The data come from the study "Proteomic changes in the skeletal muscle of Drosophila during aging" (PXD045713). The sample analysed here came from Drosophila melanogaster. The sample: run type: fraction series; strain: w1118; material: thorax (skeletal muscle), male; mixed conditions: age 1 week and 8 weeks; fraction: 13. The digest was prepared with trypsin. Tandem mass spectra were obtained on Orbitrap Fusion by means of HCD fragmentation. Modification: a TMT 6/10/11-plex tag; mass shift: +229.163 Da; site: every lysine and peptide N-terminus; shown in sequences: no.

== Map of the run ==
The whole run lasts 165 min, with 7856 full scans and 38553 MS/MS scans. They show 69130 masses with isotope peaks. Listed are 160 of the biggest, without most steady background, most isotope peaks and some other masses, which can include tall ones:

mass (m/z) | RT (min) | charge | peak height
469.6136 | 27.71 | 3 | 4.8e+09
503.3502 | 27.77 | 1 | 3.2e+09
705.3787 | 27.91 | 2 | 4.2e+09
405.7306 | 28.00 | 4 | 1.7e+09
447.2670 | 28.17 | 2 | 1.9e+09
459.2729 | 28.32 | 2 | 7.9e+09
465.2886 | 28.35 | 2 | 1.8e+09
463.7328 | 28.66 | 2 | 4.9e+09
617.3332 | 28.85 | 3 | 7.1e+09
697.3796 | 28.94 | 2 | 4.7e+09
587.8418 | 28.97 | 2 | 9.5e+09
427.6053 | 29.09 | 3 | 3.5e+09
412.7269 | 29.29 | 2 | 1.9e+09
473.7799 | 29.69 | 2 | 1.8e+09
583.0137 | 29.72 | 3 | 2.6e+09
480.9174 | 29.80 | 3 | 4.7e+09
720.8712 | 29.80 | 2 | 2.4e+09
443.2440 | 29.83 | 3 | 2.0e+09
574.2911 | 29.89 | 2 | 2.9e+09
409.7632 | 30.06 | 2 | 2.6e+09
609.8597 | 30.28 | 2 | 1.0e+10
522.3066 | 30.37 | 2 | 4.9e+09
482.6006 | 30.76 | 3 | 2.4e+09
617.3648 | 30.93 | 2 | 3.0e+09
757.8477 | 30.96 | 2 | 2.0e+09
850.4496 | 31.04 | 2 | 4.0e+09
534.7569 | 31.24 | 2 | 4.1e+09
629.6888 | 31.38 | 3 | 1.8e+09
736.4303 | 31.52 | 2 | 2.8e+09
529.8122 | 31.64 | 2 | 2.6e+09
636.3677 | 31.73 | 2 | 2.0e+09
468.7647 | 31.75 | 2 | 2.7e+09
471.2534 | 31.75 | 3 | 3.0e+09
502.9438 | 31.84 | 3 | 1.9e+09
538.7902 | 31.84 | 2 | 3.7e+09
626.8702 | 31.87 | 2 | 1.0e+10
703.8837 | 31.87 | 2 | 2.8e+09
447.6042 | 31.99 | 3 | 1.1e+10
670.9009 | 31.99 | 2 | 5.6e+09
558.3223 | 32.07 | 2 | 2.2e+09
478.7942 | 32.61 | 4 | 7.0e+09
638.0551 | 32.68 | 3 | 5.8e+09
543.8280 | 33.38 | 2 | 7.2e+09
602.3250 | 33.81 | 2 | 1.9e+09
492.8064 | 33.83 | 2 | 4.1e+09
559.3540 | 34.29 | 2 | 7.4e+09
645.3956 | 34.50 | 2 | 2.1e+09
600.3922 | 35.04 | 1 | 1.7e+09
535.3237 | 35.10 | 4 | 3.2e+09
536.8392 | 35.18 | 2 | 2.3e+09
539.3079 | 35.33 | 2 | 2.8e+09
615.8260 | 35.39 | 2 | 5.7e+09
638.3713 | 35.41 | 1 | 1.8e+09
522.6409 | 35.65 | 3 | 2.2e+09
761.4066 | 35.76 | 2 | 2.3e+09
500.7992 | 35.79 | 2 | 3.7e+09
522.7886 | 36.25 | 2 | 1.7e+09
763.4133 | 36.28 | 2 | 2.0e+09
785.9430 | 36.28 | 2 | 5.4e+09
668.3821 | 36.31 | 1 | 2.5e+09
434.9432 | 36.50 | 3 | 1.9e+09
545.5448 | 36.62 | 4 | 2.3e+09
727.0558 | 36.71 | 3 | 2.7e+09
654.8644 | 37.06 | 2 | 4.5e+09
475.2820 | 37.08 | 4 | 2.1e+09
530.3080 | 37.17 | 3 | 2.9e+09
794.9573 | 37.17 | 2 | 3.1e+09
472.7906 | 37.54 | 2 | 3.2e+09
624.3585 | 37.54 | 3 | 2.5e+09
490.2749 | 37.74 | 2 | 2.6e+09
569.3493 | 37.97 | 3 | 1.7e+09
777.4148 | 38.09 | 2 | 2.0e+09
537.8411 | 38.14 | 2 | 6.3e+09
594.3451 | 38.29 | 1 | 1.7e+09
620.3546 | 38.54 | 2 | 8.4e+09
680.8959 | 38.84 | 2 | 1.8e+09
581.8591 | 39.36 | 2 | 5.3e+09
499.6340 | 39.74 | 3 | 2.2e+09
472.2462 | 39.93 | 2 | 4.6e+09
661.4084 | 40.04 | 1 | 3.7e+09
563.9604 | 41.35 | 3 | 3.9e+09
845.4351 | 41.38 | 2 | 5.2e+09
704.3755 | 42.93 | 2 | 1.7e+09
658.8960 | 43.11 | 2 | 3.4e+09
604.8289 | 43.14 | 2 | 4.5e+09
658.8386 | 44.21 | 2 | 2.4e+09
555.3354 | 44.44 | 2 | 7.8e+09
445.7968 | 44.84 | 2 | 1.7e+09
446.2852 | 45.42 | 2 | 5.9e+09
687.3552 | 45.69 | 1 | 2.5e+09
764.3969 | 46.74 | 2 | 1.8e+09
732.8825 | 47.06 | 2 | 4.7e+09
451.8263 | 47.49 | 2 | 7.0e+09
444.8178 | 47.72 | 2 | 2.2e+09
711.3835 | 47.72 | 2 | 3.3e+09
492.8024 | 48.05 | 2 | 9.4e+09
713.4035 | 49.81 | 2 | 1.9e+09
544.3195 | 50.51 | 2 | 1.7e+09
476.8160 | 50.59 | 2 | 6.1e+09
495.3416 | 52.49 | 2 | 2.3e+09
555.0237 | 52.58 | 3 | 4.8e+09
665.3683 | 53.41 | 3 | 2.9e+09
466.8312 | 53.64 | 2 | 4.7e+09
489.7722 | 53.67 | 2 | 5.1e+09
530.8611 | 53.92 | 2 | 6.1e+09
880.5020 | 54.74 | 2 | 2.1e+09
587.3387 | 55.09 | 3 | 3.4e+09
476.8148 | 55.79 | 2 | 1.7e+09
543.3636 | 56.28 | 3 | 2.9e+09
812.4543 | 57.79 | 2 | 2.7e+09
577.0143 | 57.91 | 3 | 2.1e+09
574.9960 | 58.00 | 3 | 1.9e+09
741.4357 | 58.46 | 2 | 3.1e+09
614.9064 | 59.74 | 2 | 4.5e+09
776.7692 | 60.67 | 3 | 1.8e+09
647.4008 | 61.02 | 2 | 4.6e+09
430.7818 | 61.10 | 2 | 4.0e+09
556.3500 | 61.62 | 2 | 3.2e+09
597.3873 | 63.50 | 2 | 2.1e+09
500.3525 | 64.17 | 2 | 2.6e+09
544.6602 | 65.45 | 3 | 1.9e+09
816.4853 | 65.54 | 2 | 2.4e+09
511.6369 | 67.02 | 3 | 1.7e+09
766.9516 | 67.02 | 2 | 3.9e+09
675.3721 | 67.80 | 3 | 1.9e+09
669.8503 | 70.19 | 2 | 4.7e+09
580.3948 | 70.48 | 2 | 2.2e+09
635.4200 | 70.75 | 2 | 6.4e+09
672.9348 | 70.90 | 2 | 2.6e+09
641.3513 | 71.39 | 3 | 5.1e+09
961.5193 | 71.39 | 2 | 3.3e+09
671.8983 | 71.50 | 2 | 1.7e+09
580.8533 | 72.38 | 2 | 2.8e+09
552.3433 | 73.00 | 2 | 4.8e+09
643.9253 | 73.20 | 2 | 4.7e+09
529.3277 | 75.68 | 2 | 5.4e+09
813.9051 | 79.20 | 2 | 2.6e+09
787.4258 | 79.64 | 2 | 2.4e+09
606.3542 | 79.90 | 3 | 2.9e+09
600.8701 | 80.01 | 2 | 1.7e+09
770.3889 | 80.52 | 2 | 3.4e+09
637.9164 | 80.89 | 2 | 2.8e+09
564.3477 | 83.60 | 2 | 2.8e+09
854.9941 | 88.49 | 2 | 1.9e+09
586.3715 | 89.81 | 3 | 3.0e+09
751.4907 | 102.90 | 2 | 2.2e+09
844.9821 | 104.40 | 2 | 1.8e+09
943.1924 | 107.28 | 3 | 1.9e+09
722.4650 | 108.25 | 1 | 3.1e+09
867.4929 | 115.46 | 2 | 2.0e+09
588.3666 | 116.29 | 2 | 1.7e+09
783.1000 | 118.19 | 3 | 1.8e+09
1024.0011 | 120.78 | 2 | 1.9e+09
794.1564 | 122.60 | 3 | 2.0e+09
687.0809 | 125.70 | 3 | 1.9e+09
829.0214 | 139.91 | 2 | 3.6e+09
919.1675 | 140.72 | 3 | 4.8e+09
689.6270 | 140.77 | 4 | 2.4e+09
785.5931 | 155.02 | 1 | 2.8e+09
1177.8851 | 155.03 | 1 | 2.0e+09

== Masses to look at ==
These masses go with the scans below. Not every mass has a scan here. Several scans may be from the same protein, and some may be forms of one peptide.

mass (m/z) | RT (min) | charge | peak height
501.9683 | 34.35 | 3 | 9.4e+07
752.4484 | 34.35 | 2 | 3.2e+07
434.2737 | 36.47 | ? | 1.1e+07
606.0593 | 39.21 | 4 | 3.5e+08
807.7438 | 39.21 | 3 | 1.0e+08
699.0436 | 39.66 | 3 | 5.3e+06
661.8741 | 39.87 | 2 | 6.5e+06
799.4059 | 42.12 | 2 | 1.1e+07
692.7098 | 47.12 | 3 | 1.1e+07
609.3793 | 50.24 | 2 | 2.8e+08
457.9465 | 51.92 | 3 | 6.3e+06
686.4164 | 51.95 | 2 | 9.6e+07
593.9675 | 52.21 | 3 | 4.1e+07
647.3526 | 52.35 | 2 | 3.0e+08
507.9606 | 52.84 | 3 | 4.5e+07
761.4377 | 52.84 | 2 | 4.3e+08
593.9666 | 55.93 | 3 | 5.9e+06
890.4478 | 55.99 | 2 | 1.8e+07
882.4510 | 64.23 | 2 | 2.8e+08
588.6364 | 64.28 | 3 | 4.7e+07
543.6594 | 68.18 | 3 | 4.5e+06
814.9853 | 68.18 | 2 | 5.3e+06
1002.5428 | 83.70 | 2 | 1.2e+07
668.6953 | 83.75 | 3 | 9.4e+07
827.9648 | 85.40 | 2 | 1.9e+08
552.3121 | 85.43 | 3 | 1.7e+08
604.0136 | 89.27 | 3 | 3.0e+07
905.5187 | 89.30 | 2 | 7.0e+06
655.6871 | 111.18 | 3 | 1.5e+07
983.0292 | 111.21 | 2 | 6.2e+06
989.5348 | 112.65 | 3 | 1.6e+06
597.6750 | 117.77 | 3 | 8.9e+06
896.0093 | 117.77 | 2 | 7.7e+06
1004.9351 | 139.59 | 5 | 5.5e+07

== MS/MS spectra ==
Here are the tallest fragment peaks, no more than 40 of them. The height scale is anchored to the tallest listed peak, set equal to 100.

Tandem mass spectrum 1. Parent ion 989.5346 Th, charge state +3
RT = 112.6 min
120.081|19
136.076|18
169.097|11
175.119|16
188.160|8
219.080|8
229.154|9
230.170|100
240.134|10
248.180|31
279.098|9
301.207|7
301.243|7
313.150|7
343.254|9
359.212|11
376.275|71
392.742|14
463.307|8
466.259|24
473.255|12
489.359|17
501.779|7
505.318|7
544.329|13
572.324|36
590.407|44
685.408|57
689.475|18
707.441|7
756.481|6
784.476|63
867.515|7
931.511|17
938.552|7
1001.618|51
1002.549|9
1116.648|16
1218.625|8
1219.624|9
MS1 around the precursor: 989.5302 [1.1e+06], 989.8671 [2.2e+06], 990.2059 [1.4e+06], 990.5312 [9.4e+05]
Top candidate: ENVLVM[Oxidation]ASEVGVYDVDPSQVTLK, probability 99%
Identified fragments: 376.275 y1, 489.359 y2, 590.407 y3, 689.475 y4, 1001.618 y7, 1116.648 y8, 359.212 b1, 473.255 b2, 572.324 b3, 685.408 b4, 784.476 b5, 931.511 b6, 1002.549 b7, 1218.625 b9, 867.515 b6-CH4SO, 938.552 b7-CH4SO, 544.329 a3, 756.481 a5, 219.080 int. M[Oxidation]A, 279.098 int. YD, 313.150 int. PSQ, 136.076 imm(Y), 230.170 tag ion, 1219.624 b9 M+1

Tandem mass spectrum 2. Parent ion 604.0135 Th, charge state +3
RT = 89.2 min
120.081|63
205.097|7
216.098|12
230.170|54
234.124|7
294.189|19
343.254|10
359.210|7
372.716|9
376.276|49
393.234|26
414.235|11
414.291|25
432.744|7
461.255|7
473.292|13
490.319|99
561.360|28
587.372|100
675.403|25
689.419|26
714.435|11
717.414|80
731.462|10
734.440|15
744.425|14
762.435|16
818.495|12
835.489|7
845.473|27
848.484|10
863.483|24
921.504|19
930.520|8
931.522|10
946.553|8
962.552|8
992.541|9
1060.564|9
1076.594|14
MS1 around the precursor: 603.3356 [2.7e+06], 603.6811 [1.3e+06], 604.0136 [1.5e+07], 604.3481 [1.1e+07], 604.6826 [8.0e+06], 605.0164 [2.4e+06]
Top candidate: LAFNSTVNFPNK, probability 99%
Identified fragments: 376.276 y1, 490.319 y2, 587.372 y3, 294.189 y3^2+, 734.440 y4, 848.484 y5, 343.254 b1, 414.291 b2, 561.360 b3, 675.403 b4, 762.435 b5, 863.483 b6, 962.552 b7, 1076.594 b8, 473.292 y2-NH3, 717.414 y4-NH3, 359.210 y4-NH3^2+, 930.520 y6-NH3, 744.425 b5-H2O, 845.473 b6-H2O, 835.489 a6, 120.081 imm(F), 230.170 tag ion

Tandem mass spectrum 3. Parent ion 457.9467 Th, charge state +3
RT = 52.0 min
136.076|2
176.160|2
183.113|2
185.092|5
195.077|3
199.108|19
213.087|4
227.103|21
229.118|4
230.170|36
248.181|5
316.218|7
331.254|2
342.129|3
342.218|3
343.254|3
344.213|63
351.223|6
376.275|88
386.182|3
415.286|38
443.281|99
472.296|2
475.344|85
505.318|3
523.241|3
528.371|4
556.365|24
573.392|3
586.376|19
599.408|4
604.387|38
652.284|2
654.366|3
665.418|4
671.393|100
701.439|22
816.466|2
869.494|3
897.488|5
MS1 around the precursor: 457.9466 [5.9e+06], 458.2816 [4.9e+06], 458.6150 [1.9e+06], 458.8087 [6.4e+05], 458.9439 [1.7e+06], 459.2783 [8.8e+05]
Top candidate: NVIDPEVK, probability 99%
Identified fragments: 376.275 y1, 475.344 y2, 604.387 y3, 701.439 y4, 351.223 y4^2+, 816.466 y5, 344.213 b1, 443.281 b2, 556.365 b3, 671.393 b4, 897.488 b6, 586.376 y3-H2O, 342.218 y4-H2O^2+, 654.366 b4-NH3, 316.218 a1, 415.286 a2, 528.371 a3, 869.494 a6, 185.092 int. DP-CO, 199.108 int. PE-CO, 213.087 int. DP, 227.103 int. PE, 229.118 int. ID, 342.129 int. DPE, 230.170 tag ion

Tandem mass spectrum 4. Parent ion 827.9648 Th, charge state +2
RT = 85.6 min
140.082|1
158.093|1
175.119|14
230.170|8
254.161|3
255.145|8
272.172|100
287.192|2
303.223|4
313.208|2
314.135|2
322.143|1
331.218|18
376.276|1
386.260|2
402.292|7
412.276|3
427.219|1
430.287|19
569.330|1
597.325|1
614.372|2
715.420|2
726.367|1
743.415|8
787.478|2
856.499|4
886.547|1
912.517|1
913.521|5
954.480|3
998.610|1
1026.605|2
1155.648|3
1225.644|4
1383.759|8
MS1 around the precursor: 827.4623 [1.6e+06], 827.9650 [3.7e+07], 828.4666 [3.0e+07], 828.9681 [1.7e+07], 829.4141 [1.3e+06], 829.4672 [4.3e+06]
Top candidate: TVPSELGLELDPR, probability 99%
Identified fragments: 175.119 y1, 272.172 y2, 912.517 y8, 1225.644 y11, 331.218 b1, 430.287 b2, 614.372 b4, 743.415 b5, 856.499 b6, 913.521 b7, 1026.605 b8, 1155.648 b9, 1383.759 b11, 158.093 y1-NH3, 254.161 y2-H2O, 255.145 y2-NH3, 412.276 b2-H2O, 303.223 a1, 402.292 a2, 715.420 a5, 998.610 a8, 314.135 int. PSE, 427.219 int. PSEL, 597.325 int. PSELGL, 230.170 tag ion

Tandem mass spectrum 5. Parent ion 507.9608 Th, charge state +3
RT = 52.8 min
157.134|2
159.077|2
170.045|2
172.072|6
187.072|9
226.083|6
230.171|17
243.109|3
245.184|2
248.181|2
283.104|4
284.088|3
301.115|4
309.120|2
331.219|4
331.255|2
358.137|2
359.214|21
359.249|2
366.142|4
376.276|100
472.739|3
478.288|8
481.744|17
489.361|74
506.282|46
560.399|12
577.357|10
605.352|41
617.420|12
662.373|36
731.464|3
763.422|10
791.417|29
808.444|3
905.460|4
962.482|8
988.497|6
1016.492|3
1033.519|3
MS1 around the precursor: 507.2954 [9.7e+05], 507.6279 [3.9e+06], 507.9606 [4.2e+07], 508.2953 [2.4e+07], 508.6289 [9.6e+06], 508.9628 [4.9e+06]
Top candidate: EFVGENGAIK, probability 99%
Identified fragments: 376.276 y1, 489.361 y2, 245.184 y2^2+, 560.399 y3, 617.420 y4, 731.464 y5, 359.214 b1, 506.282 b2, 605.352 b3, 662.373 b4, 791.417 b5, 905.460 b6, 962.482 b7, 1033.519 b8, 359.249 y1-NH3, 1016.492 b8-NH3, 331.219 a1, 478.288 a2, 577.357 a3, 763.422 a5, 159.077 int. GE-CO, 172.072 int. NG, 187.072 int. GE, 243.109 int. NGA, 283.104 int. GEN-H2O, 301.115 int. GEN, 358.137 int. GENG, 230.171 tag ion

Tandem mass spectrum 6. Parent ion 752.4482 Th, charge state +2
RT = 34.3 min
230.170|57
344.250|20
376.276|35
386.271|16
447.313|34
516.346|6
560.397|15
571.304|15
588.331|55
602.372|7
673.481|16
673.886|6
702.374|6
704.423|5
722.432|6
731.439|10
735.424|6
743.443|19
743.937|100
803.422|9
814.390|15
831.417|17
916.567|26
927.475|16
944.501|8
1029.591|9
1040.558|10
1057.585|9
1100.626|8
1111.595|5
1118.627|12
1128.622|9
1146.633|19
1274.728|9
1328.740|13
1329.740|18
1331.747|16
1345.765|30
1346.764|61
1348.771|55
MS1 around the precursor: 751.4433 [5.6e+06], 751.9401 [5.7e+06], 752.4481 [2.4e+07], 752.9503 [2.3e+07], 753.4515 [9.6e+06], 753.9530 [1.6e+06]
Top candidate: RSDNELIAK, probability 99%
Identified fragments: 376.276 y1, 447.313 y2, 560.397 y3, 673.481 y4, 916.567 y6, 1118.627 y8, 386.271 b1, 588.331 b3, 702.374 b4, 831.417 b5, 944.501 b6, 1057.585 b7, 1128.622 b8, 571.304 b3-NH3, 814.390 b5-NH3, 927.475 b6-NH3, 1040.558 b7-NH3, 1111.595 b8-NH3, 803.422 a5, 1029.591 a7, 1100.626 a8, 743.443 precursor-H2O^2+, 743.937 precursor-NH3^2+, 230.170 tag ion

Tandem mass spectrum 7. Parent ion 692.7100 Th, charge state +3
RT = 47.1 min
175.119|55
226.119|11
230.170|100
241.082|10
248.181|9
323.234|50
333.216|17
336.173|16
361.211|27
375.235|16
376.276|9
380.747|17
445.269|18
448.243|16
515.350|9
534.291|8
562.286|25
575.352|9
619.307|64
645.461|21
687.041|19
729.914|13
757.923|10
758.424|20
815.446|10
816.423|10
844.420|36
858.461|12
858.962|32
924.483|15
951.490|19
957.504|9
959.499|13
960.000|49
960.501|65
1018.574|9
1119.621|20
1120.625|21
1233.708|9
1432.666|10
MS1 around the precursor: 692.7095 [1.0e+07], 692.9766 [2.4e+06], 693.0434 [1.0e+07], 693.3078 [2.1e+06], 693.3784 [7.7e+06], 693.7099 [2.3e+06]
Top candidate: MSNGPQLTEEDLKR, probability 99%
Identified fragments: 175.119 y1, 645.461 y3, 323.234 y3^2+, 380.747 y4^2+, 445.269 y5^2+, 1018.574 y6, 1119.621 y7, 757.923 y11^2+, 858.461 y13^2+, 361.211 b1, 448.243 b2, 562.286 b3, 619.307 b4, 844.420 b6, 957.504 b7, 515.350 y2-NH3, 333.216 a1, 534.291 a3, 816.423 a6, 687.041 precursor-NH3^3+, 226.119 int. PQ, 230.170 tag ion, 1120.625 y7 M+1

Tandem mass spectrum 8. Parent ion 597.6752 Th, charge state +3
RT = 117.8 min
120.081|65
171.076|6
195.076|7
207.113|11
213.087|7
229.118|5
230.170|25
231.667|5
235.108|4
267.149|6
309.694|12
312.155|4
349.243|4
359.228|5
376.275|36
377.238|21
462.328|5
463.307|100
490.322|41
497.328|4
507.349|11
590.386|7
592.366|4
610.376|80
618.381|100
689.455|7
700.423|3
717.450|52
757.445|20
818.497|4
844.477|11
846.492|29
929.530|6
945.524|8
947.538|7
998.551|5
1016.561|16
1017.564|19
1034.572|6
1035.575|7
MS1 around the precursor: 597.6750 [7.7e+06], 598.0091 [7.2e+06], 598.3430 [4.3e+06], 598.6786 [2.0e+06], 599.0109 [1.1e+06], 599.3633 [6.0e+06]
Top candidate: FIQVETSFFSK, probability 99%
Identified fragments: 376.275 y1, 463.307 y2, 610.376 y3, 757.445 y4, 844.477 y5, 945.524 y6, 377.238 b1, 490.322 b2, 618.381 b3, 717.450 b4, 846.492 b5, 947.538 b6, 1034.572 b7, 592.366 y3-H2O, 700.423 b4-NH3, 929.530 b6-H2O, 1016.561 b7-H2O, 349.243 a1, 462.328 a2, 590.386 a3, 689.455 a4, 818.497 a5, 207.113 int. SF-CO, 229.118 int. VE, 235.108 int. SF, 120.081 imm(F), 230.170 tag ion, 1017.564 b7-H2O M+1, 1035.575 b7 M+1

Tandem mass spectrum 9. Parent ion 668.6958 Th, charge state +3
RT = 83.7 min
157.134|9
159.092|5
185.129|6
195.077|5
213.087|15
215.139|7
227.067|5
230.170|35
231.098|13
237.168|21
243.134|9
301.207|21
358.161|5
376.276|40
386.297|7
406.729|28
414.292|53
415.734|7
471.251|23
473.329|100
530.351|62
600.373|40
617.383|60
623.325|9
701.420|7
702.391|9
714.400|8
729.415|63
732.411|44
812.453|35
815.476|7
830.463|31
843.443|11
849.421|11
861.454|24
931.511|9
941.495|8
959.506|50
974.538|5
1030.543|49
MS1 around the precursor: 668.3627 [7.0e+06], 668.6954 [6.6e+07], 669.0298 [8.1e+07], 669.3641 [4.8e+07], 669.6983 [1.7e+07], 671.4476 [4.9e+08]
Top candidate: AIWETEALEDSGPK, probability 99%
Identified fragments: 376.276 y1, 473.329 y2, 237.168 y2^2+, 530.351 y3, 617.383 y4, 732.411 y5, 861.454 y6, 974.538 y7, 301.207 b1, 414.292 b2, 600.373 b3, 729.415 b4, 830.463 b5, 959.506 b6, 1030.543 b7, 714.400 y5-H2O, 843.443 y6-H2O, 812.453 b5-H2O, 941.495 b6-H2O, 386.297 a2, 701.420 a4, 931.511 a6, 157.134 int. AL-CO, 185.129 int. AL, 213.087 int. ET-H2O, 215.139 int. LE-CO, 231.098 int. ET, 243.134 int. LE, 358.161 int. LED, 159.092 imm(W), 230.170 tag ion
Another precursor seems to contribute: ETYPELQVIGGNVVTR [z=3] - 623.325 b3, 702.391 y7, 815.476 y8, 849.421 b5

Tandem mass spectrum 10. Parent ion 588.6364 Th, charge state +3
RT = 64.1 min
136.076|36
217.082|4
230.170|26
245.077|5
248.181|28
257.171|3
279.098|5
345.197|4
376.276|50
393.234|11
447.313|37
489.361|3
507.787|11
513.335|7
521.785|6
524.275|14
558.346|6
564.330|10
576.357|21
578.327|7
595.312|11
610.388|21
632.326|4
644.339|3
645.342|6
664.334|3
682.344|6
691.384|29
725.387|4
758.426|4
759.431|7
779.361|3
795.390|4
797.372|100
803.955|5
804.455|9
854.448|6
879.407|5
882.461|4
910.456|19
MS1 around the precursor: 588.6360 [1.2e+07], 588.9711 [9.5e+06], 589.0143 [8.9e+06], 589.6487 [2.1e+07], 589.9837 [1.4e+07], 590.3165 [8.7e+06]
Top candidate: YMASDLYDEAK, probability 99%
Identified fragments: 376.276 y1, 447.313 y2, 576.357 y3, 691.384 y4, 854.448 y5, 393.234 b1, 524.275 b2, 595.312 b3, 682.344 b4, 797.372 b5, 910.456 b6, 558.346 y3-H2O, 664.334 b4-H2O, 779.361 b5-H2O, 882.461 a6, 217.082 int. DE-CO, 245.077 int. DE, 279.098 int. YD, 136.076 imm(Y), 230.170 tag ion

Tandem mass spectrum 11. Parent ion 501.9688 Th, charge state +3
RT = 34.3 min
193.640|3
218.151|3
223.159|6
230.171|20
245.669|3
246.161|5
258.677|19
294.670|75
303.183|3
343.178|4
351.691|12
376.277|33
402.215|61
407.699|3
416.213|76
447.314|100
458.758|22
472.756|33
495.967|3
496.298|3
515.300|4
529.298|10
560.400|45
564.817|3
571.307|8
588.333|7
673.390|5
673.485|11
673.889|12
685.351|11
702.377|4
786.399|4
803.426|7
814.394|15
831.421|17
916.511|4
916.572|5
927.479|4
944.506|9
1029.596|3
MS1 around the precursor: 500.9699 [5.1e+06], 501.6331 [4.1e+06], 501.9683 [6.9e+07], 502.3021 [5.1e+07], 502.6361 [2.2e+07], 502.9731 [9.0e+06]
Same neutral mass as scan 6, in a different charge state and at about the same time. The peaks in common include that scan's b4, b5, b6, y1, y2, y3, y4 and y6.
Top candidate: RSDNELIAK, probability 99%
Identified fragments: 376.277 y1, 447.314 y2, 560.400 y3, 673.485 y4, 916.572 y6, 193.640 b1^2+, 588.333 b3, 294.670 b3^2+, 702.377 b4, 351.691 b4^2+, 831.421 b5, 416.213 b5^2+, 944.506 b6, 472.756 b6^2+, 529.298 b7^2+, 564.817 b8^2+, 571.307 b3-NH3, 685.351 b4-NH3, 343.178 b4-NH3^2+, 814.394 b5-NH3, 407.699 b5-NH3^2+, 927.479 b6-NH3, 803.426 a5, 916.511 a6, 495.967 precursor-H2O^3+, 496.298 precursor-NH3^3+, 230.171 tag ion

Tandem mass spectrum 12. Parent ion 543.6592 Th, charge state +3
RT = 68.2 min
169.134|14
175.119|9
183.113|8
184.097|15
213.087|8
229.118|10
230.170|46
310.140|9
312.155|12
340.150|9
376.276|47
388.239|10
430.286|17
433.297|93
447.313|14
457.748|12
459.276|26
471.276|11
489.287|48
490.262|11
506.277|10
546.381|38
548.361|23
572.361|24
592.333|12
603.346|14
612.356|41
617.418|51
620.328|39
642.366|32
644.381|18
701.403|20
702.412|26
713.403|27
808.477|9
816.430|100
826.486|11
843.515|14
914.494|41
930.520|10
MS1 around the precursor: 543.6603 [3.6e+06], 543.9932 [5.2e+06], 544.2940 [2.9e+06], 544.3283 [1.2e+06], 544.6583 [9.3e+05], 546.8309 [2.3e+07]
Top candidate: TQLEDPVALGK, probability 99%
Identified fragments: 376.276 y1, 433.297 y2, 546.381 y3, 617.418 y4, 459.276 b2, 572.361 b3, 701.403 b4, 816.430 b5, 213.087 int. DP, 312.155 int. DPV, 230.170 tag ion

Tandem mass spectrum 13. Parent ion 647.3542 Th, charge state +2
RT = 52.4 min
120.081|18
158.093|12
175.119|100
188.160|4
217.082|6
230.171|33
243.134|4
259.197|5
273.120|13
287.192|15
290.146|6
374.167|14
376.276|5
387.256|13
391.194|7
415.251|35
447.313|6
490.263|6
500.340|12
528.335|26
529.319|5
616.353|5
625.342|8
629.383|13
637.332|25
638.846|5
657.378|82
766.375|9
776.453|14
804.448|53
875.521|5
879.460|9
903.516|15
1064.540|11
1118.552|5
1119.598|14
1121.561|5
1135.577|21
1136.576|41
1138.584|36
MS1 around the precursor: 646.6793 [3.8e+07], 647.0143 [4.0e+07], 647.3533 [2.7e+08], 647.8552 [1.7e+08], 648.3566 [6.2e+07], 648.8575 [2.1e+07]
Top candidate: GQLEFVTDR, probability 99%
Identified fragments: 175.119 y1, 290.146 y2, 391.194 y3, 490.263 y4, 637.332 y5, 766.375 y6, 879.460 y7, 287.192 b1, 415.251 b2, 528.335 b3, 657.378 b4, 804.448 b5, 903.516 b6, 1119.598 b8, 158.093 y1-NH3, 273.120 y2-NH3, 374.167 y3-NH3, 259.197 a1, 387.256 a2, 500.340 a3, 629.383 a4, 776.453 a5, 875.521 a6, 638.846 precursor-NH3^2+, 217.082 int. TD, 243.134 int. LE, 120.081 imm(F), 230.171 tag ion

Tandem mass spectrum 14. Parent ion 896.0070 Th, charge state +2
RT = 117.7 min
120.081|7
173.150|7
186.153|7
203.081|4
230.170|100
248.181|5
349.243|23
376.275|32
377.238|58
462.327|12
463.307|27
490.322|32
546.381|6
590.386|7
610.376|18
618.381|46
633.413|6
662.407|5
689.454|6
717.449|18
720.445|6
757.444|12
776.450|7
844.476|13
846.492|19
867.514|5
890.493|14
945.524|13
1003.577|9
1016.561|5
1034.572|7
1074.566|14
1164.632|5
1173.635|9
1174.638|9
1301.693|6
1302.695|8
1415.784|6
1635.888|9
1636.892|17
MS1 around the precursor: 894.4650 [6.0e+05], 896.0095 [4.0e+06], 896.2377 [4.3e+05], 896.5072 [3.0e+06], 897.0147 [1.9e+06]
The same neutral mass as scan 8, at another charge and at about the same time. Shared peaks include scan 8's b5, b7, y1, y2, y3, y4, y5 and y6.
Top candidate: FIQVETSFFSK, probability 99%
Identified fragments: 376.275 y1, 463.307 y2, 610.376 y3, 757.444 y4, 844.476 y5, 945.524 y6, 1074.566 y7, 1173.635 y8, 1301.693 y9, 377.238 b1, 490.322 b2, 618.381 b3, 717.449 b4, 846.492 b5, 1034.572 b7, 1016.561 b7-H2O, 349.243 a1, 462.327 a2, 590.386 a3, 689.454 a4, 120.081 imm(F), 230.170 tag ion, 1174.638 y8 M+1, 1302.695 y9 M+1

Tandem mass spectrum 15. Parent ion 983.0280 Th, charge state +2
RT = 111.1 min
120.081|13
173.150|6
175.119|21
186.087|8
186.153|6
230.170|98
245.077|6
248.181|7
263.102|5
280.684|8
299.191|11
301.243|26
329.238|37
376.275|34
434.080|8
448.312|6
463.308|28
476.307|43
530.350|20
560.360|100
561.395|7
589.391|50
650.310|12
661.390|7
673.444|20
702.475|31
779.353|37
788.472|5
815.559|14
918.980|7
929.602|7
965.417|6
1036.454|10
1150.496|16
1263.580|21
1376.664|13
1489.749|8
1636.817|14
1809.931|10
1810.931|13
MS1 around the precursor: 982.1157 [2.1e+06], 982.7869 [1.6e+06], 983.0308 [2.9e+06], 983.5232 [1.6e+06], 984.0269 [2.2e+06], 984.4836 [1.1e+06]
Top candidate: VFLILNAADESTSAER, probability 99%
Identified fragments: 175.119 y1, 650.310 y6, 779.353 y7, 965.417 y9, 1036.454 y10, 1150.496 y11, 1263.580 y12, 1376.664 y13, 1489.749 y14, 1636.817 y15, 329.238 b1, 476.307 b2, 589.391 b3, 702.475 b4, 815.559 b5, 929.602 b6, 301.243 a1, 448.312 a2, 561.395 a3, 186.087 int. NA, 245.077 int. DE, 120.081 imm(F), 230.170 tag ion

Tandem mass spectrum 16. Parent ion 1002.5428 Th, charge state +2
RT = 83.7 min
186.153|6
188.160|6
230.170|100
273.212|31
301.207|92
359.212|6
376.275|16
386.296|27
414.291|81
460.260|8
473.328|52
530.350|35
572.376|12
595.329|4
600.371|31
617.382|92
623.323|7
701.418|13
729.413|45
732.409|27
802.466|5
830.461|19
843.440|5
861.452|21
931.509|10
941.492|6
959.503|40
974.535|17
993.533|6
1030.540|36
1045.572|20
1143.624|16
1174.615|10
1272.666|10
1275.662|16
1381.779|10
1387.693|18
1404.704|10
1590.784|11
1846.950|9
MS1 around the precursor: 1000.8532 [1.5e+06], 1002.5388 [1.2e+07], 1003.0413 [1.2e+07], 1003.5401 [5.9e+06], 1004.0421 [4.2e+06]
Same neutral mass as scan 9, at another charge and at about the same time. Shared peaks include scan 9's b7, y1, y2, y3, y4, y5, y6 and y7.
Top candidate: AIWETEALEDSGPK, probability 99%
Identified fragments: 376.275 y1, 473.328 y2, 530.350 y3, 617.382 y4, 732.409 y5, 861.452 y6, 974.535 y7, 1045.572 y8, 1174.615 y9, 1275.662 y10, 1404.704 y11, 1590.784 y12, 301.207 b1, 414.291 b2, 600.371 b3, 729.413 b4, 830.461 b5, 959.503 b6, 1030.540 b7, 1143.624 b8, 1272.666 b9, 1387.693 b10, 843.440 y6-H2O, 941.492 b6-H2O, 273.212 a1, 386.296 a2, 572.376 a3, 701.418 a4, 802.466 a5, 931.509 a6, 993.533 precursor-H2O^2+, 230.170 tag ion

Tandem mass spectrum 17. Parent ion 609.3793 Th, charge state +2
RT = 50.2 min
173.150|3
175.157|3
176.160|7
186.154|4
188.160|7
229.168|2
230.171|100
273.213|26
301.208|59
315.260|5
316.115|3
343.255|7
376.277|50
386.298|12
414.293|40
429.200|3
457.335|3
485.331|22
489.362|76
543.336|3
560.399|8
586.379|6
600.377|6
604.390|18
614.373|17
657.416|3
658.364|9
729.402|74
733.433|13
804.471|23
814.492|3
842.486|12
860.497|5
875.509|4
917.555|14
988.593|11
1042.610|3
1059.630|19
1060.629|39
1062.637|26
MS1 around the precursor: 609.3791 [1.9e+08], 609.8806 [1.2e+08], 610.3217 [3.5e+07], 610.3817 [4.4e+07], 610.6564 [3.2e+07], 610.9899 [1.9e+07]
Top candidate: ALAEDIK, probability 80%; ALAEDLK, probability 15%
Identified fragments under the best match: 376.277 y1, 489.362 y2, 604.390 y3, 733.433 y4, 804.471 y5, 917.555 y6, 301.208 b1, 414.293 b2, 485.331 b3, 614.373 b4, 729.402 b5, 842.486 b6, 586.379 y3-H2O, 273.213 a1, 386.298 a2, 457.335 a3, 814.492 a6, 600.377 precursor-H2O^2+, 316.115 int. AED, 429.200 int. LAED, 230.171 tag ion

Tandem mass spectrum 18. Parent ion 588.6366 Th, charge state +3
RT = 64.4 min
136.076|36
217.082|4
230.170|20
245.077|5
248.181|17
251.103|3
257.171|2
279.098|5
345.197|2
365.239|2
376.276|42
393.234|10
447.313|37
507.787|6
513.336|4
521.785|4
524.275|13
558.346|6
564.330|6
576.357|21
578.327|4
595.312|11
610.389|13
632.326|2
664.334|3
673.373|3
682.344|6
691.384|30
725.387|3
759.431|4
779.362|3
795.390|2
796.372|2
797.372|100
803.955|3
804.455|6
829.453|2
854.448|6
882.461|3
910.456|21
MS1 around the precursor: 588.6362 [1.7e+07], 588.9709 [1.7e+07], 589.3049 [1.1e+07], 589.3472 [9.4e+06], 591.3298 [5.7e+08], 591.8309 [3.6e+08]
The same precursor as scan 10 and at about the same time. Recurring here: that scan's b4, b5, b6, y1, y2, y3, y4 and y5.
Top candidate: YMASDLYDEAK, probability 99%
Identified fragments: 376.276 y1, 447.313 y2, 576.357 y3, 691.384 y4, 854.448 y5, 393.234 b1, 524.275 b2, 595.312 b3, 682.344 b4, 797.372 b5, 910.456 b6, 558.346 y3-H2O, 673.373 y4-H2O, 664.334 b4-H2O, 779.362 b5-H2O, 365.239 a1, 882.461 a6, 217.082 int. DE-CO, 245.077 int. DE, 251.103 int. YD-CO, 279.098 int. YD, 136.076 imm(Y), 230.170 tag ion

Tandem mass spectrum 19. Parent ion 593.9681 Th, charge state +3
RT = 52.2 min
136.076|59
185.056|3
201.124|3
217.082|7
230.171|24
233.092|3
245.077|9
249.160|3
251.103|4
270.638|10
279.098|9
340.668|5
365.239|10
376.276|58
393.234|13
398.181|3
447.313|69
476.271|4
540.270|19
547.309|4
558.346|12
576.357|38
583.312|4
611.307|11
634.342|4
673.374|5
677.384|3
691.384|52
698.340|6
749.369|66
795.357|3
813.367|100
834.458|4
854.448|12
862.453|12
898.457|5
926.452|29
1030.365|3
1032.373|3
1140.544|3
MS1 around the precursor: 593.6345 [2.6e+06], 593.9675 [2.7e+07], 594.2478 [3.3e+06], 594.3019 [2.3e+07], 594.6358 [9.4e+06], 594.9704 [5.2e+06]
Relative to scan 18, this peptide measures about 15.99 Da heavier. Recurring here: scan 18's b1, y1, y2, y3, y4 and y5. Moved by the same mass: that scan's b2 to 540.270, b3 to 611.307, b4 to 698.340, b5 to 813.367, b6 to 926.452.
Top candidate: YM[Oxidation]ASDLYDEAK, probability 99%
Identified fragments: 376.276 y1, 447.313 y2, 576.357 y3, 691.384 y4, 854.448 y5, 393.234 b1, 540.270 b2, 611.307 b3, 698.340 b4, 813.367 b5, 926.452 b6, 558.346 y3-H2O, 673.374 y4-H2O, 476.271 b2-CH4SO, 547.309 b3-CH4SO, 634.342 b4-CH4SO, 749.369 b5-CH4SO, 795.357 b5-H2O, 862.453 b6-CH4SO, 1140.544 b8-CH4SO, 365.239 a1, 583.312 a3, 898.457 a6, 217.082 int. DE-CO, 245.077 int. DE, 251.103 int. YD-CO, 279.098 int. YD, 136.076 imm(Y), 230.171 tag ion

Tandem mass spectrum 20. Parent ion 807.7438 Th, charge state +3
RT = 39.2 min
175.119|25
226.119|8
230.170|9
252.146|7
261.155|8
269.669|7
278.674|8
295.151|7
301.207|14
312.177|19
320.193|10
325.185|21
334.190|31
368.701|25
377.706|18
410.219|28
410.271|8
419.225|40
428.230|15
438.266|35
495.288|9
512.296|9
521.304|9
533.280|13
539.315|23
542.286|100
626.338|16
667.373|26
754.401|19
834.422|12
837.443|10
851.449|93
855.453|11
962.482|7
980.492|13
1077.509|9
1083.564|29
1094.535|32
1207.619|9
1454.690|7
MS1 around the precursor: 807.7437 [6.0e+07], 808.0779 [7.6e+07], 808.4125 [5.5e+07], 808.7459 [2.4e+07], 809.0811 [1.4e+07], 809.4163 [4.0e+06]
Top candidate: AHTQSTIDMLNEPQNSLHR, probability 99%
Identified fragments: 175.119 y1, 312.177 y2, 512.296 y4, 626.338 y5, 851.449 y7, 980.492 y8, 1094.535 y9, 1207.619 y10, 301.207 b1, 438.266 b2, 539.315 b3, 667.373 b4, 334.190 b4^2+, 754.401 b5, 377.706 b5^2+, 855.453 b6, 428.230 b6^2+, 1083.564 b8, 542.286 b8^2+, 834.422 b13^2+, 295.151 y2-NH3, 962.482 y8-H2O, 1077.509 y9-NH3, 521.304 b3-H2O, 261.155 b3-H2O^2+, 325.185 b4-H2O^2+, 368.701 b5-H2O^2+, 837.443 b6-H2O, 419.225 b6-H2O^2+, 533.280 b8-H2O^2+, 410.271 a2, 226.119 int. PQ, 230.170 tag ion

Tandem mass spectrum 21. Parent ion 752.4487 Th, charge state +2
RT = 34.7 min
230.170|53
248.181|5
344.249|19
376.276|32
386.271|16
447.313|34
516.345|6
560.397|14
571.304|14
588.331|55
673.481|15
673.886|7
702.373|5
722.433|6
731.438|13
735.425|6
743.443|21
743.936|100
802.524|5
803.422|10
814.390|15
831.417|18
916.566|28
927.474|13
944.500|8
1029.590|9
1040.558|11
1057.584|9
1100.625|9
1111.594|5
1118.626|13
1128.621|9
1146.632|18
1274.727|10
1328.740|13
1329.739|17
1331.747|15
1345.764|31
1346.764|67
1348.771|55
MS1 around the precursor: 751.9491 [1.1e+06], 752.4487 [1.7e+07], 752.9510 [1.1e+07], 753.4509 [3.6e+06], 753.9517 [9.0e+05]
Same precursor as scan 6 and at about the same time. Shared peaks include scan 6's b7, b8, y1, y2, y3, y4, y6 and y8.
Top candidate: RSDNELIAK, probability 99%
Identified fragments: 376.276 y1, 447.313 y2, 560.397 y3, 673.481 y4, 802.524 y5, 916.566 y6, 1118.626 y8, 386.271 b1, 588.331 b3, 702.373 b4, 831.417 b5, 944.500 b6, 1057.584 b7, 1128.621 b8, 1100.625 y8-H2O, 571.304 b3-NH3, 814.390 b5-NH3, 927.474 b6-NH3, 1040.558 b7-NH3, 1111.594 b8-NH3, 803.422 a5, 1029.590 a7, 743.443 precursor-H2O^2+, 743.936 precursor-NH3^2+, 230.170 tag ion

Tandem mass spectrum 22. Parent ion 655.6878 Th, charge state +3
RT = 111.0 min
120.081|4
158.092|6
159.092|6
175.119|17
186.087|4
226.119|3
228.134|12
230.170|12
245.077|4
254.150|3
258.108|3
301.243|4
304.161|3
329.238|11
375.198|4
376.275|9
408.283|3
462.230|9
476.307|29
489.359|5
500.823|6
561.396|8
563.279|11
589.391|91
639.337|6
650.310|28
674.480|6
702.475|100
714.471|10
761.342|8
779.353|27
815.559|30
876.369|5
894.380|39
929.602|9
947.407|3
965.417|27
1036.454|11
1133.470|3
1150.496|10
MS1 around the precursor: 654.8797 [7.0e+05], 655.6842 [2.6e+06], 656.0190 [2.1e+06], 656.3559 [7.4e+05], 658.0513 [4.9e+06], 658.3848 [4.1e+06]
Same neutral mass as scan 15, in a different charge state and at about the same time. Recurring here: scan 15's b5, b6, y1, y6, y7, y9, y10 and y11.
Top candidate: VFLILNAADESTSAER, probability 99%
Identified fragments: 175.119 y1, 304.161 y2, 375.198 y3, 462.230 y4, 563.279 y5, 650.310 y6, 779.353 y7, 894.380 y8, 965.417 y9, 1036.454 y10, 1150.496 y11, 329.238 b1, 476.307 b2, 589.391 b3, 702.475 b4, 815.559 b5, 929.602 b6, 158.092 y1-NH3, 761.342 y7-H2O, 876.369 y8-H2O, 947.407 y9-H2O, 1133.470 y11-NH3, 301.243 a1, 561.396 a3, 674.480 a4, 186.087 int. NA, 228.134 int. LN, 245.077 int. DE, 258.108 int. AAD, 120.081 imm(F), 230.170 tag ion

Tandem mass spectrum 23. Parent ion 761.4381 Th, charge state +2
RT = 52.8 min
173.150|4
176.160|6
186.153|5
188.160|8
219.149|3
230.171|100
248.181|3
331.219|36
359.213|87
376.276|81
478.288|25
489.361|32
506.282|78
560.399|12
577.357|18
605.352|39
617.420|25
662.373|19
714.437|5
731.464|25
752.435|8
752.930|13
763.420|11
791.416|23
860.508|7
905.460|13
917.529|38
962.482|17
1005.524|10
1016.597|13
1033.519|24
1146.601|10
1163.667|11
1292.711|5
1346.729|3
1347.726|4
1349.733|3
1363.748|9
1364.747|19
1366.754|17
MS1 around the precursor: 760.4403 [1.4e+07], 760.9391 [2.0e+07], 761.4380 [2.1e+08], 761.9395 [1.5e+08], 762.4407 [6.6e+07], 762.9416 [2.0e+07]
Same neutral mass as scan 5, at another charge and at about the same time. The peaks in common include that scan's b6, b7, b8, y1, y2, y3, y4 and y5.
Top candidate: EFVGENGAIK, probability 99%
Identified fragments: 376.276 y1, 489.361 y2, 560.399 y3, 617.420 y4, 731.464 y5, 860.508 y6, 917.529 y7, 1016.597 y8, 1163.667 y9, 359.213 b1, 506.282 b2, 605.352 b3, 662.373 b4, 791.416 b5, 905.460 b6, 962.482 b7, 1033.519 b8, 1146.601 b9, 714.437 y5-NH3, 331.219 a1, 478.288 a2, 577.357 a3, 763.420 a5, 1005.524 a8, 752.435 precursor-H2O^2+, 752.930 precursor-NH3^2+, 230.171 tag ion

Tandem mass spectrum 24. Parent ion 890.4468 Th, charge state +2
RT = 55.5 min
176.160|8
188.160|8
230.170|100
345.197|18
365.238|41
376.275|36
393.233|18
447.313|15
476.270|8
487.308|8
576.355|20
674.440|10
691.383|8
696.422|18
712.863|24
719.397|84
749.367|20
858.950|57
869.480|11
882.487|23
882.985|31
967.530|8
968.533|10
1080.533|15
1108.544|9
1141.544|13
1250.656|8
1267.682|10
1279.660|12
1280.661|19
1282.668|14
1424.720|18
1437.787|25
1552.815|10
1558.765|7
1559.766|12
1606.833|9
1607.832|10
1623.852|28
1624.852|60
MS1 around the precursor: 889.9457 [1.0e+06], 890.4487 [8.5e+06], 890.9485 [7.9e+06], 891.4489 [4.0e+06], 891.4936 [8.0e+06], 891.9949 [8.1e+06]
Same neutral mass as scan 19, at another charge, but 3 min later. Shared peaks include that scan's b1, y1, y2, y3 and y4.
Top candidate: YM[Oxidation]ASDLYDEAK, probability 99%
Identified fragments: 376.275 y1, 447.313 y2, 576.355 y3, 691.383 y4, 967.530 y6, 393.233 b1, 476.270 b2-CH4SO, 749.367 b5-CH4SO, 365.238 a1, 230.170 tag ion, 968.533 y6 M+1

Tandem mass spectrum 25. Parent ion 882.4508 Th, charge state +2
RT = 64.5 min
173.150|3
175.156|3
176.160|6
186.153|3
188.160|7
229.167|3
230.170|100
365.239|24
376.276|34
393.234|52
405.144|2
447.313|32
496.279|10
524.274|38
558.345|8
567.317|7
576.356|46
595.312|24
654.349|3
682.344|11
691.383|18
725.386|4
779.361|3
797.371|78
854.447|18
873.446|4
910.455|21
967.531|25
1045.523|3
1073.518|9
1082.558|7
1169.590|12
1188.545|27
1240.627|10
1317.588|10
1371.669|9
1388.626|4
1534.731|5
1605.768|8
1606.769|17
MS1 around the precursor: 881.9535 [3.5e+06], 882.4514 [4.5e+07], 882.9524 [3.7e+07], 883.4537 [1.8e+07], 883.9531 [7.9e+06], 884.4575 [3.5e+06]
Same neutral mass as scan 10, in a different charge state and at about the same time. The peaks in common include scan 10's b4, b5, b6, y1, y2, y3, y4 and y5.
Top candidate: YMASDLYDEAK, probability 99%
Identified fragments: 376.276 y1, 447.313 y2, 576.356 y3, 691.383 y4, 854.447 y5, 967.531 y6, 1082.558 y7, 1169.590 y8, 1240.627 y9, 1371.669 y10, 393.234 b1, 524.274 b2, 595.312 b3, 682.344 b4, 797.371 b5, 910.455 b6, 1073.518 b7, 1188.545 b8, 1317.588 b9, 1388.626 b10, 558.345 y3-H2O, 779.361 b5-H2O, 365.239 a1, 496.279 a2, 567.317 a3, 654.349 a4, 1045.523 a7, 873.446 precursor-H2O^2+, 405.144 int. MASD, 230.170 tag ion

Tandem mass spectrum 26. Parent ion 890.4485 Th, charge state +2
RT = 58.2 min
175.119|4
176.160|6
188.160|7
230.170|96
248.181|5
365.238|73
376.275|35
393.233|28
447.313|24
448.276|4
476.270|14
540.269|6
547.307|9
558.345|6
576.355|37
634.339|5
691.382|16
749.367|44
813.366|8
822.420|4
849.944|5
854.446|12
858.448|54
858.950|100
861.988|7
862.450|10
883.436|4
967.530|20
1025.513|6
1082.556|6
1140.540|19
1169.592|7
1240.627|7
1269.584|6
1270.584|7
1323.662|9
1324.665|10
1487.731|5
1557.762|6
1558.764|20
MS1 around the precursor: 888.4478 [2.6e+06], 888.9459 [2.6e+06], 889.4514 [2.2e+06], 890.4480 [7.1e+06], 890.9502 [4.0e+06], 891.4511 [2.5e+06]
Same neutral mass as scan 19, in a different charge state, but 6 min later. Shared peaks include that scan's b1, b2, b5, y1, y2, y3, y4 and y5.
Top candidate: YM[Oxidation]ASDLYDEAK, probability 99%
Identified fragments: 376.275 y1, 447.313 y2, 576.355 y3, 691.382 y4, 854.446 y5, 967.530 y6, 1082.556 y7, 1169.592 y8, 1240.627 y9, 393.233 b1, 540.269 b2, 813.366 b5, 558.345 y3-H2O, 1323.662 y10-CH4SO, 476.270 b2-CH4SO, 547.307 b3-CH4SO, 634.339 b4-CH4SO, 749.367 b5-CH4SO, 862.450 b6-CH4SO, 1025.513 b7-CH4SO, 1140.540 b8-CH4SO, 1269.584 b9-CH4SO, 365.238 a1, 858.448 precursor-CH4SO^2+, 230.170 tag ion, 858.950 precursor-CH4SO^2+ M+1, 1270.584 b9-CH4SO M+1, 1324.665 y10-CH4SO M+1

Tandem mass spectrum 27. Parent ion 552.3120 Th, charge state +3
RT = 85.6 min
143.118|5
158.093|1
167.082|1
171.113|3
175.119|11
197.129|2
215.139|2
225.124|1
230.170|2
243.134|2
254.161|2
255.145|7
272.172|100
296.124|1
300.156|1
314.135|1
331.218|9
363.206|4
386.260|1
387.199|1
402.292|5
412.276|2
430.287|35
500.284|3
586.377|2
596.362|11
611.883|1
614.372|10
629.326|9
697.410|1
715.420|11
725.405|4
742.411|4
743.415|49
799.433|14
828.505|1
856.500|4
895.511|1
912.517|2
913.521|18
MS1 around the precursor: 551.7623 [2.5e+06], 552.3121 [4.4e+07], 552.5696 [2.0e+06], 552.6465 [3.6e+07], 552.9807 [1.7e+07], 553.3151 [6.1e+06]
Same neutral mass as scan 4, at another charge and at about the same time. The peaks in common include that scan's b2, b4, b5, b6, b7, y1, y2 and y8.
Top candidate: TVPSELGLELDPR, probability 99%
Identified fragments: 175.119 y1, 272.172 y2, 387.199 y3, 500.284 y4, 629.326 y5, 742.411 y6, 799.433 y7, 912.517 y8, 331.218 b1, 430.287 b2, 614.372 b4, 743.415 b5, 856.500 b6, 913.521 b7, 158.093 y1-NH3, 254.161 y2-H2O, 255.145 y2-NH3, 412.276 b2-H2O, 596.362 b4-H2O, 725.405 b5-H2O, 895.511 b7-H2O, 402.292 a2, 586.377 a4, 715.420 a5, 828.505 a6, 143.118 int. LG-CO, 171.113 int. LG, 197.129 int. VP, 215.139 int. EL-CO, 225.124 int. EL-H2O, 243.134 int. EL, 296.124 int. PSE-H2O, 300.156 int. ELG, 314.135 int. PSE, 230.170 tag ion

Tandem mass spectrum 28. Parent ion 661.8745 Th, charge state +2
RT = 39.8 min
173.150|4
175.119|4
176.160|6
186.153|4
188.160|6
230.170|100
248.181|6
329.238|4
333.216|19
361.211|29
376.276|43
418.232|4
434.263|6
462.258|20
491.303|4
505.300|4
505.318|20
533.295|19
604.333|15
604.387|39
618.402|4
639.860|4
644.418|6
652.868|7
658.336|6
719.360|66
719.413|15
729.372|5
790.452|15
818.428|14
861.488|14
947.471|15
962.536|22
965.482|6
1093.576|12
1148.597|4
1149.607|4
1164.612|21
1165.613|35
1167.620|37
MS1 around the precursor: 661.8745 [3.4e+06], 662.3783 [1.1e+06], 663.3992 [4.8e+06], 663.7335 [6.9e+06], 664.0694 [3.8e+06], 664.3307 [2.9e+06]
Top candidate: MTAADVEK, probability 99%
Identified fragments: 376.276 y1, 505.318 y2, 604.387 y3, 719.413 y4, 790.452 y5, 861.488 y6, 962.536 y7, 361.211 b1, 462.258 b2, 533.295 b3, 604.333 b4, 719.360 b5, 818.428 b6, 947.471 b7, 333.216 a1, 434.263 a2, 505.300 a3, 652.868 precursor-H2O^2+, 230.170 tag ion

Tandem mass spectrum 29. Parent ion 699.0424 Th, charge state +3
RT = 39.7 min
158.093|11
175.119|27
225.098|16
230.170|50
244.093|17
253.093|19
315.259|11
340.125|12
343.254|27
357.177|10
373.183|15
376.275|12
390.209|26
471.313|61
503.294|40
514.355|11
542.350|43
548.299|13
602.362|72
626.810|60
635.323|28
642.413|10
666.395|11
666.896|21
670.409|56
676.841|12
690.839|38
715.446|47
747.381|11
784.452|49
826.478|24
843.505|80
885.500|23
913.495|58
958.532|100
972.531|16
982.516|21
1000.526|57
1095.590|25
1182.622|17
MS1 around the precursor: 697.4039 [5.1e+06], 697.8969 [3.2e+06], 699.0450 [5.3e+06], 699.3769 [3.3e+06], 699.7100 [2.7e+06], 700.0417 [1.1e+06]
Top candidate: LQAQNESHDQIVLSGAR, probability 99%
Identified fragments: 175.119 y1, 390.209 y4, 503.294 y5, 602.362 y6, 715.446 y7, 843.505 y8, 958.532 y9, 1095.590 y10, 548.299 y10^2+, 1182.622 y11, 343.254 b1, 471.313 b2, 542.350 b3, 670.409 b4, 784.452 b5, 913.495 b6, 1000.526 b7, 626.810 b9^2+, 690.839 b10^2+, 747.381 b11^2+, 158.093 y1-NH3, 373.183 y4-NH3, 826.478 y8-NH3, 982.516 b7-H2O, 315.259 a1, 514.355 a3, 642.413 a4, 885.500 a6, 972.531 a7, 225.098 int. SH, 244.093 int. NE, 253.093 int. HD, 340.125 int. SHD, 357.177 int. DQI, 230.170 tag ion

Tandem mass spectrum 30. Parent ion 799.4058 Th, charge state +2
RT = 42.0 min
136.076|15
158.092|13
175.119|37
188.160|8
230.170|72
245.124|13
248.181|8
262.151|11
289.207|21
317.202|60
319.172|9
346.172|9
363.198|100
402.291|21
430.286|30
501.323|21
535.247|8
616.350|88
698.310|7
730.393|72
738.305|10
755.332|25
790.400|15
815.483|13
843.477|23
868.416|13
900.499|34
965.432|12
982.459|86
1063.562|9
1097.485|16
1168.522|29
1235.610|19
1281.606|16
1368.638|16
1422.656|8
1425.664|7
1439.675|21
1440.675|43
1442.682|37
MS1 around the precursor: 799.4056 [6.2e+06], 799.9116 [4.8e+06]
Top candidate: SIADNIGYGDTSR, probability 99%
Identified fragments: 175.119 y1, 262.151 y2, 363.198 y3, 535.247 y5, 698.310 y6, 755.332 y7, 868.416 y8, 982.459 y9, 1097.485 y10, 1168.522 y11, 1281.606 y12, 317.202 b1, 430.286 b2, 501.323 b3, 616.350 b4, 730.393 b5, 843.477 b6, 900.499 b7, 1063.562 b8, 1235.610 b10, 158.092 y1-NH3, 245.124 y2-NH3, 346.172 y3-NH3, 738.305 y7-NH3, 965.432 y9-NH3, 289.207 a1, 402.291 a2, 815.483 a6, 790.400 precursor-H2O^2+, 136.076 imm(Y), 230.170 tag ion

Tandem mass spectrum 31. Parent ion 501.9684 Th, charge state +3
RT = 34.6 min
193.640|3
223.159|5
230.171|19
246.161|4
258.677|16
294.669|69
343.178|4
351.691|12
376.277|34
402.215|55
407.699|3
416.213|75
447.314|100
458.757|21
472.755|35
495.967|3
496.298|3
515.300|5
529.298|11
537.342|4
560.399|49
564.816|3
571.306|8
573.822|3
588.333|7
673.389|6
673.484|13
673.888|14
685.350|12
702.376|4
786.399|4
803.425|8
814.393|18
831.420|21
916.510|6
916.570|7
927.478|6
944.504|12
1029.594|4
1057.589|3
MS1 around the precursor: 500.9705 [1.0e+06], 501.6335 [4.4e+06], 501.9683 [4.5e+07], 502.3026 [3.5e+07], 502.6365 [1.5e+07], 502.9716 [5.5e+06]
Same neutral mass as scan 21, at another charge and at about the same time. Shared peaks include scan 21's b5, b6, b7, y1, y2, y3, y4 and y6.
Top candidate: RSDNELIAK, probability 99%
Identified fragments: 376.277 y1, 447.314 y2, 560.399 y3, 673.484 y4, 916.570 y6, 193.640 b1^2+, 588.333 b3, 294.669 b3^2+, 702.376 b4, 351.691 b4^2+, 831.420 b5, 416.213 b5^2+, 944.504 b6, 472.755 b6^2+, 1057.589 b7, 529.298 b7^2+, 564.816 b8^2+, 571.306 b3-NH3, 685.350 b4-NH3, 343.178 b4-NH3^2+, 814.393 b5-NH3, 407.699 b5-NH3^2+, 927.478 b6-NH3, 803.425 a5, 916.510 a6, 1029.594 a7, 495.967 precursor-H2O^3+, 496.298 precursor-NH3^3+, 230.171 tag ion

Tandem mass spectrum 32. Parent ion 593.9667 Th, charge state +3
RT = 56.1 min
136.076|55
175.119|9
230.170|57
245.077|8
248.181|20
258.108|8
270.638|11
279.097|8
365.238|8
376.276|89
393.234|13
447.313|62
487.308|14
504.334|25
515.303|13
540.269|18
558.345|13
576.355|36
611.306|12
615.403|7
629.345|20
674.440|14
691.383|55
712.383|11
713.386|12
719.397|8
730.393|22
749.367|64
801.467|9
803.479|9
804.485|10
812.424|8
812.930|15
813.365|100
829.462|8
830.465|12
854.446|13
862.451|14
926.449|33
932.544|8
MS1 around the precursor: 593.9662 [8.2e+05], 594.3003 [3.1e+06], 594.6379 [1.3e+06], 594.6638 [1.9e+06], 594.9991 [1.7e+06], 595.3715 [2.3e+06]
The same neutral mass as scan 24, at another charge. Recurring here: scan 24's b1, y1, y2, y3 and y4.
Top candidate: YM[Oxidation]ASDLYDEAK, probability 99%
Identified fragments: 376.276 y1, 447.313 y2, 576.355 y3, 691.383 y4, 854.446 y5, 393.234 b1, 540.269 b2, 611.306 b3, 813.365 b5, 926.449 b6, 558.345 y3-H2O, 749.367 b5-CH4SO, 862.451 b6-CH4SO, 365.238 a1, 245.077 int. DE, 279.097 int. YD, 136.076 imm(Y), 230.170 tag ion

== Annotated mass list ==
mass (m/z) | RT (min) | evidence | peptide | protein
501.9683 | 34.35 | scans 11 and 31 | RSDNELIAK | Glts
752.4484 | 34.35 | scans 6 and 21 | RSDNELIAK | Glts
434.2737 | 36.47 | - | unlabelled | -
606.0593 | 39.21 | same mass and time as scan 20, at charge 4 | AHTQSTIDMLNEPQNSLHR | Mic26-27
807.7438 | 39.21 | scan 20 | AHTQSTIDMLNEPQNSLHR | Mic26-27
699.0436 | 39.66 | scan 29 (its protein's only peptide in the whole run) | LQAQNESHDQIVLSGAR | hep (rests on one peptide)
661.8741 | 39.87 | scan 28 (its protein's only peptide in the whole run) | MTAADVEK | Probable ATP-dependent RNA helicase DDX46 (C5I7F1) (rests on one peptide)
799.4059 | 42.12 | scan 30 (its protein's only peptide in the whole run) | SIADNIGYGDTSR | Uncharacterized protein, isoform A (Q9VRW2) (rests on one peptide)
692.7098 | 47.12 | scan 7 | MSNGPQLTEEDLKR | Sat
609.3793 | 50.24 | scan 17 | ALAEDIK (I or L uncertain) | Sat
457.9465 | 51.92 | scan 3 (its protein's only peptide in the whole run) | NVIDPEVK | GluProRS (rests on one peptide)
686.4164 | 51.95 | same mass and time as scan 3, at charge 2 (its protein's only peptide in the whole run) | NVIDPEVK | GluProRS (rests on one peptide)
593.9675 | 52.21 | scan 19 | YM[Oxidation]ASDLYDEAK | Mic26-27
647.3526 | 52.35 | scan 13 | GQLEFVTDR | Glts
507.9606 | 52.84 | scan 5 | EFVGENGAIK | Glts
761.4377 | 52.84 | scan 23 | EFVGENGAIK | Glts
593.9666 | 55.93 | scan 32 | YM[Oxidation]ASDLYDEAK | Mic26-27
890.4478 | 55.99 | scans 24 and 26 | YM[Oxidation]ASDLYDEAK | Mic26-27
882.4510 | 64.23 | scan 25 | YMASDLYDEAK | Mic26-27
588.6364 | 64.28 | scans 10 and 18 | YMASDLYDEAK | Mic26-27
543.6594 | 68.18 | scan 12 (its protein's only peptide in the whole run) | TQLEDPVALGK | CG15014 (rests on one peptide)
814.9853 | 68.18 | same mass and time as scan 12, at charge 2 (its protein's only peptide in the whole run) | TQLEDPVALGK | CG15014 (rests on one peptide)
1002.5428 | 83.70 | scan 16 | AIWETEALEDSGPK | Mppa
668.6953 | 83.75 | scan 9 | AIWETEALEDSGPK | Mppa
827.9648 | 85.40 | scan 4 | TVPSELGLELDPR | Glts
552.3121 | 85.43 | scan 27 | TVPSELGLELDPR | Glts
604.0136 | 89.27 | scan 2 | LAFNSTVNFPNK | Mppa
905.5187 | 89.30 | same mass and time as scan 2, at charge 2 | LAFNSTVNFPNK | Mppa
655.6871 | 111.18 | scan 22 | VFLILNAADESTSAER | LManV
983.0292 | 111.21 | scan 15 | VFLILNAADESTSAER | LManV
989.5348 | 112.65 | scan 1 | ENVLVM[Oxidation]ASEVGVYDVDPSQVTLK | Glts
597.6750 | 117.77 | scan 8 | FIQVETSFFSK | LManV
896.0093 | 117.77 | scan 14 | FIQVETSFFSK | LManV
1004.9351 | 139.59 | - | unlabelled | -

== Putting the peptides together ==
- Scans 1, 4, 5, 6, 11, 13, 21, 23, 27 and 31: 5 peptides of Glutamate synthase [NADH] (Glts, M9NFH8). These scans cover residues 445-467, 928-936, 1314-1322, 1983-1992 and 2038-2050 of its 2115 residues.
- Scans 2, 9 and 16: 2 peptides of Mitochondrial-processing peptidase subunit alpha (Mppa, Q7K3W2). These scans cover residues 142-153 and 303-316 of its 556 residues.
- Scans 7 and 17: 2 peptides of SD26038p (Sat, Q8MRT7). These scans cover residues 12-18 and 33-46 of its 174 residues.
- Scans 8, 14, 15 and 22: 2 peptides of Alpha-mannosidase (LManV, Q9VLI0). These scans cover residues 90-100 and 815-830 of its 982 residues.
- Scans 10, 18, 19, 20, 24, 25, 26 and 32: 2 peptides of MICOS complex subunit (Mic26-27, Q9VEY5). These scans cover residues 102-120 and 208-218 of its 226 residues.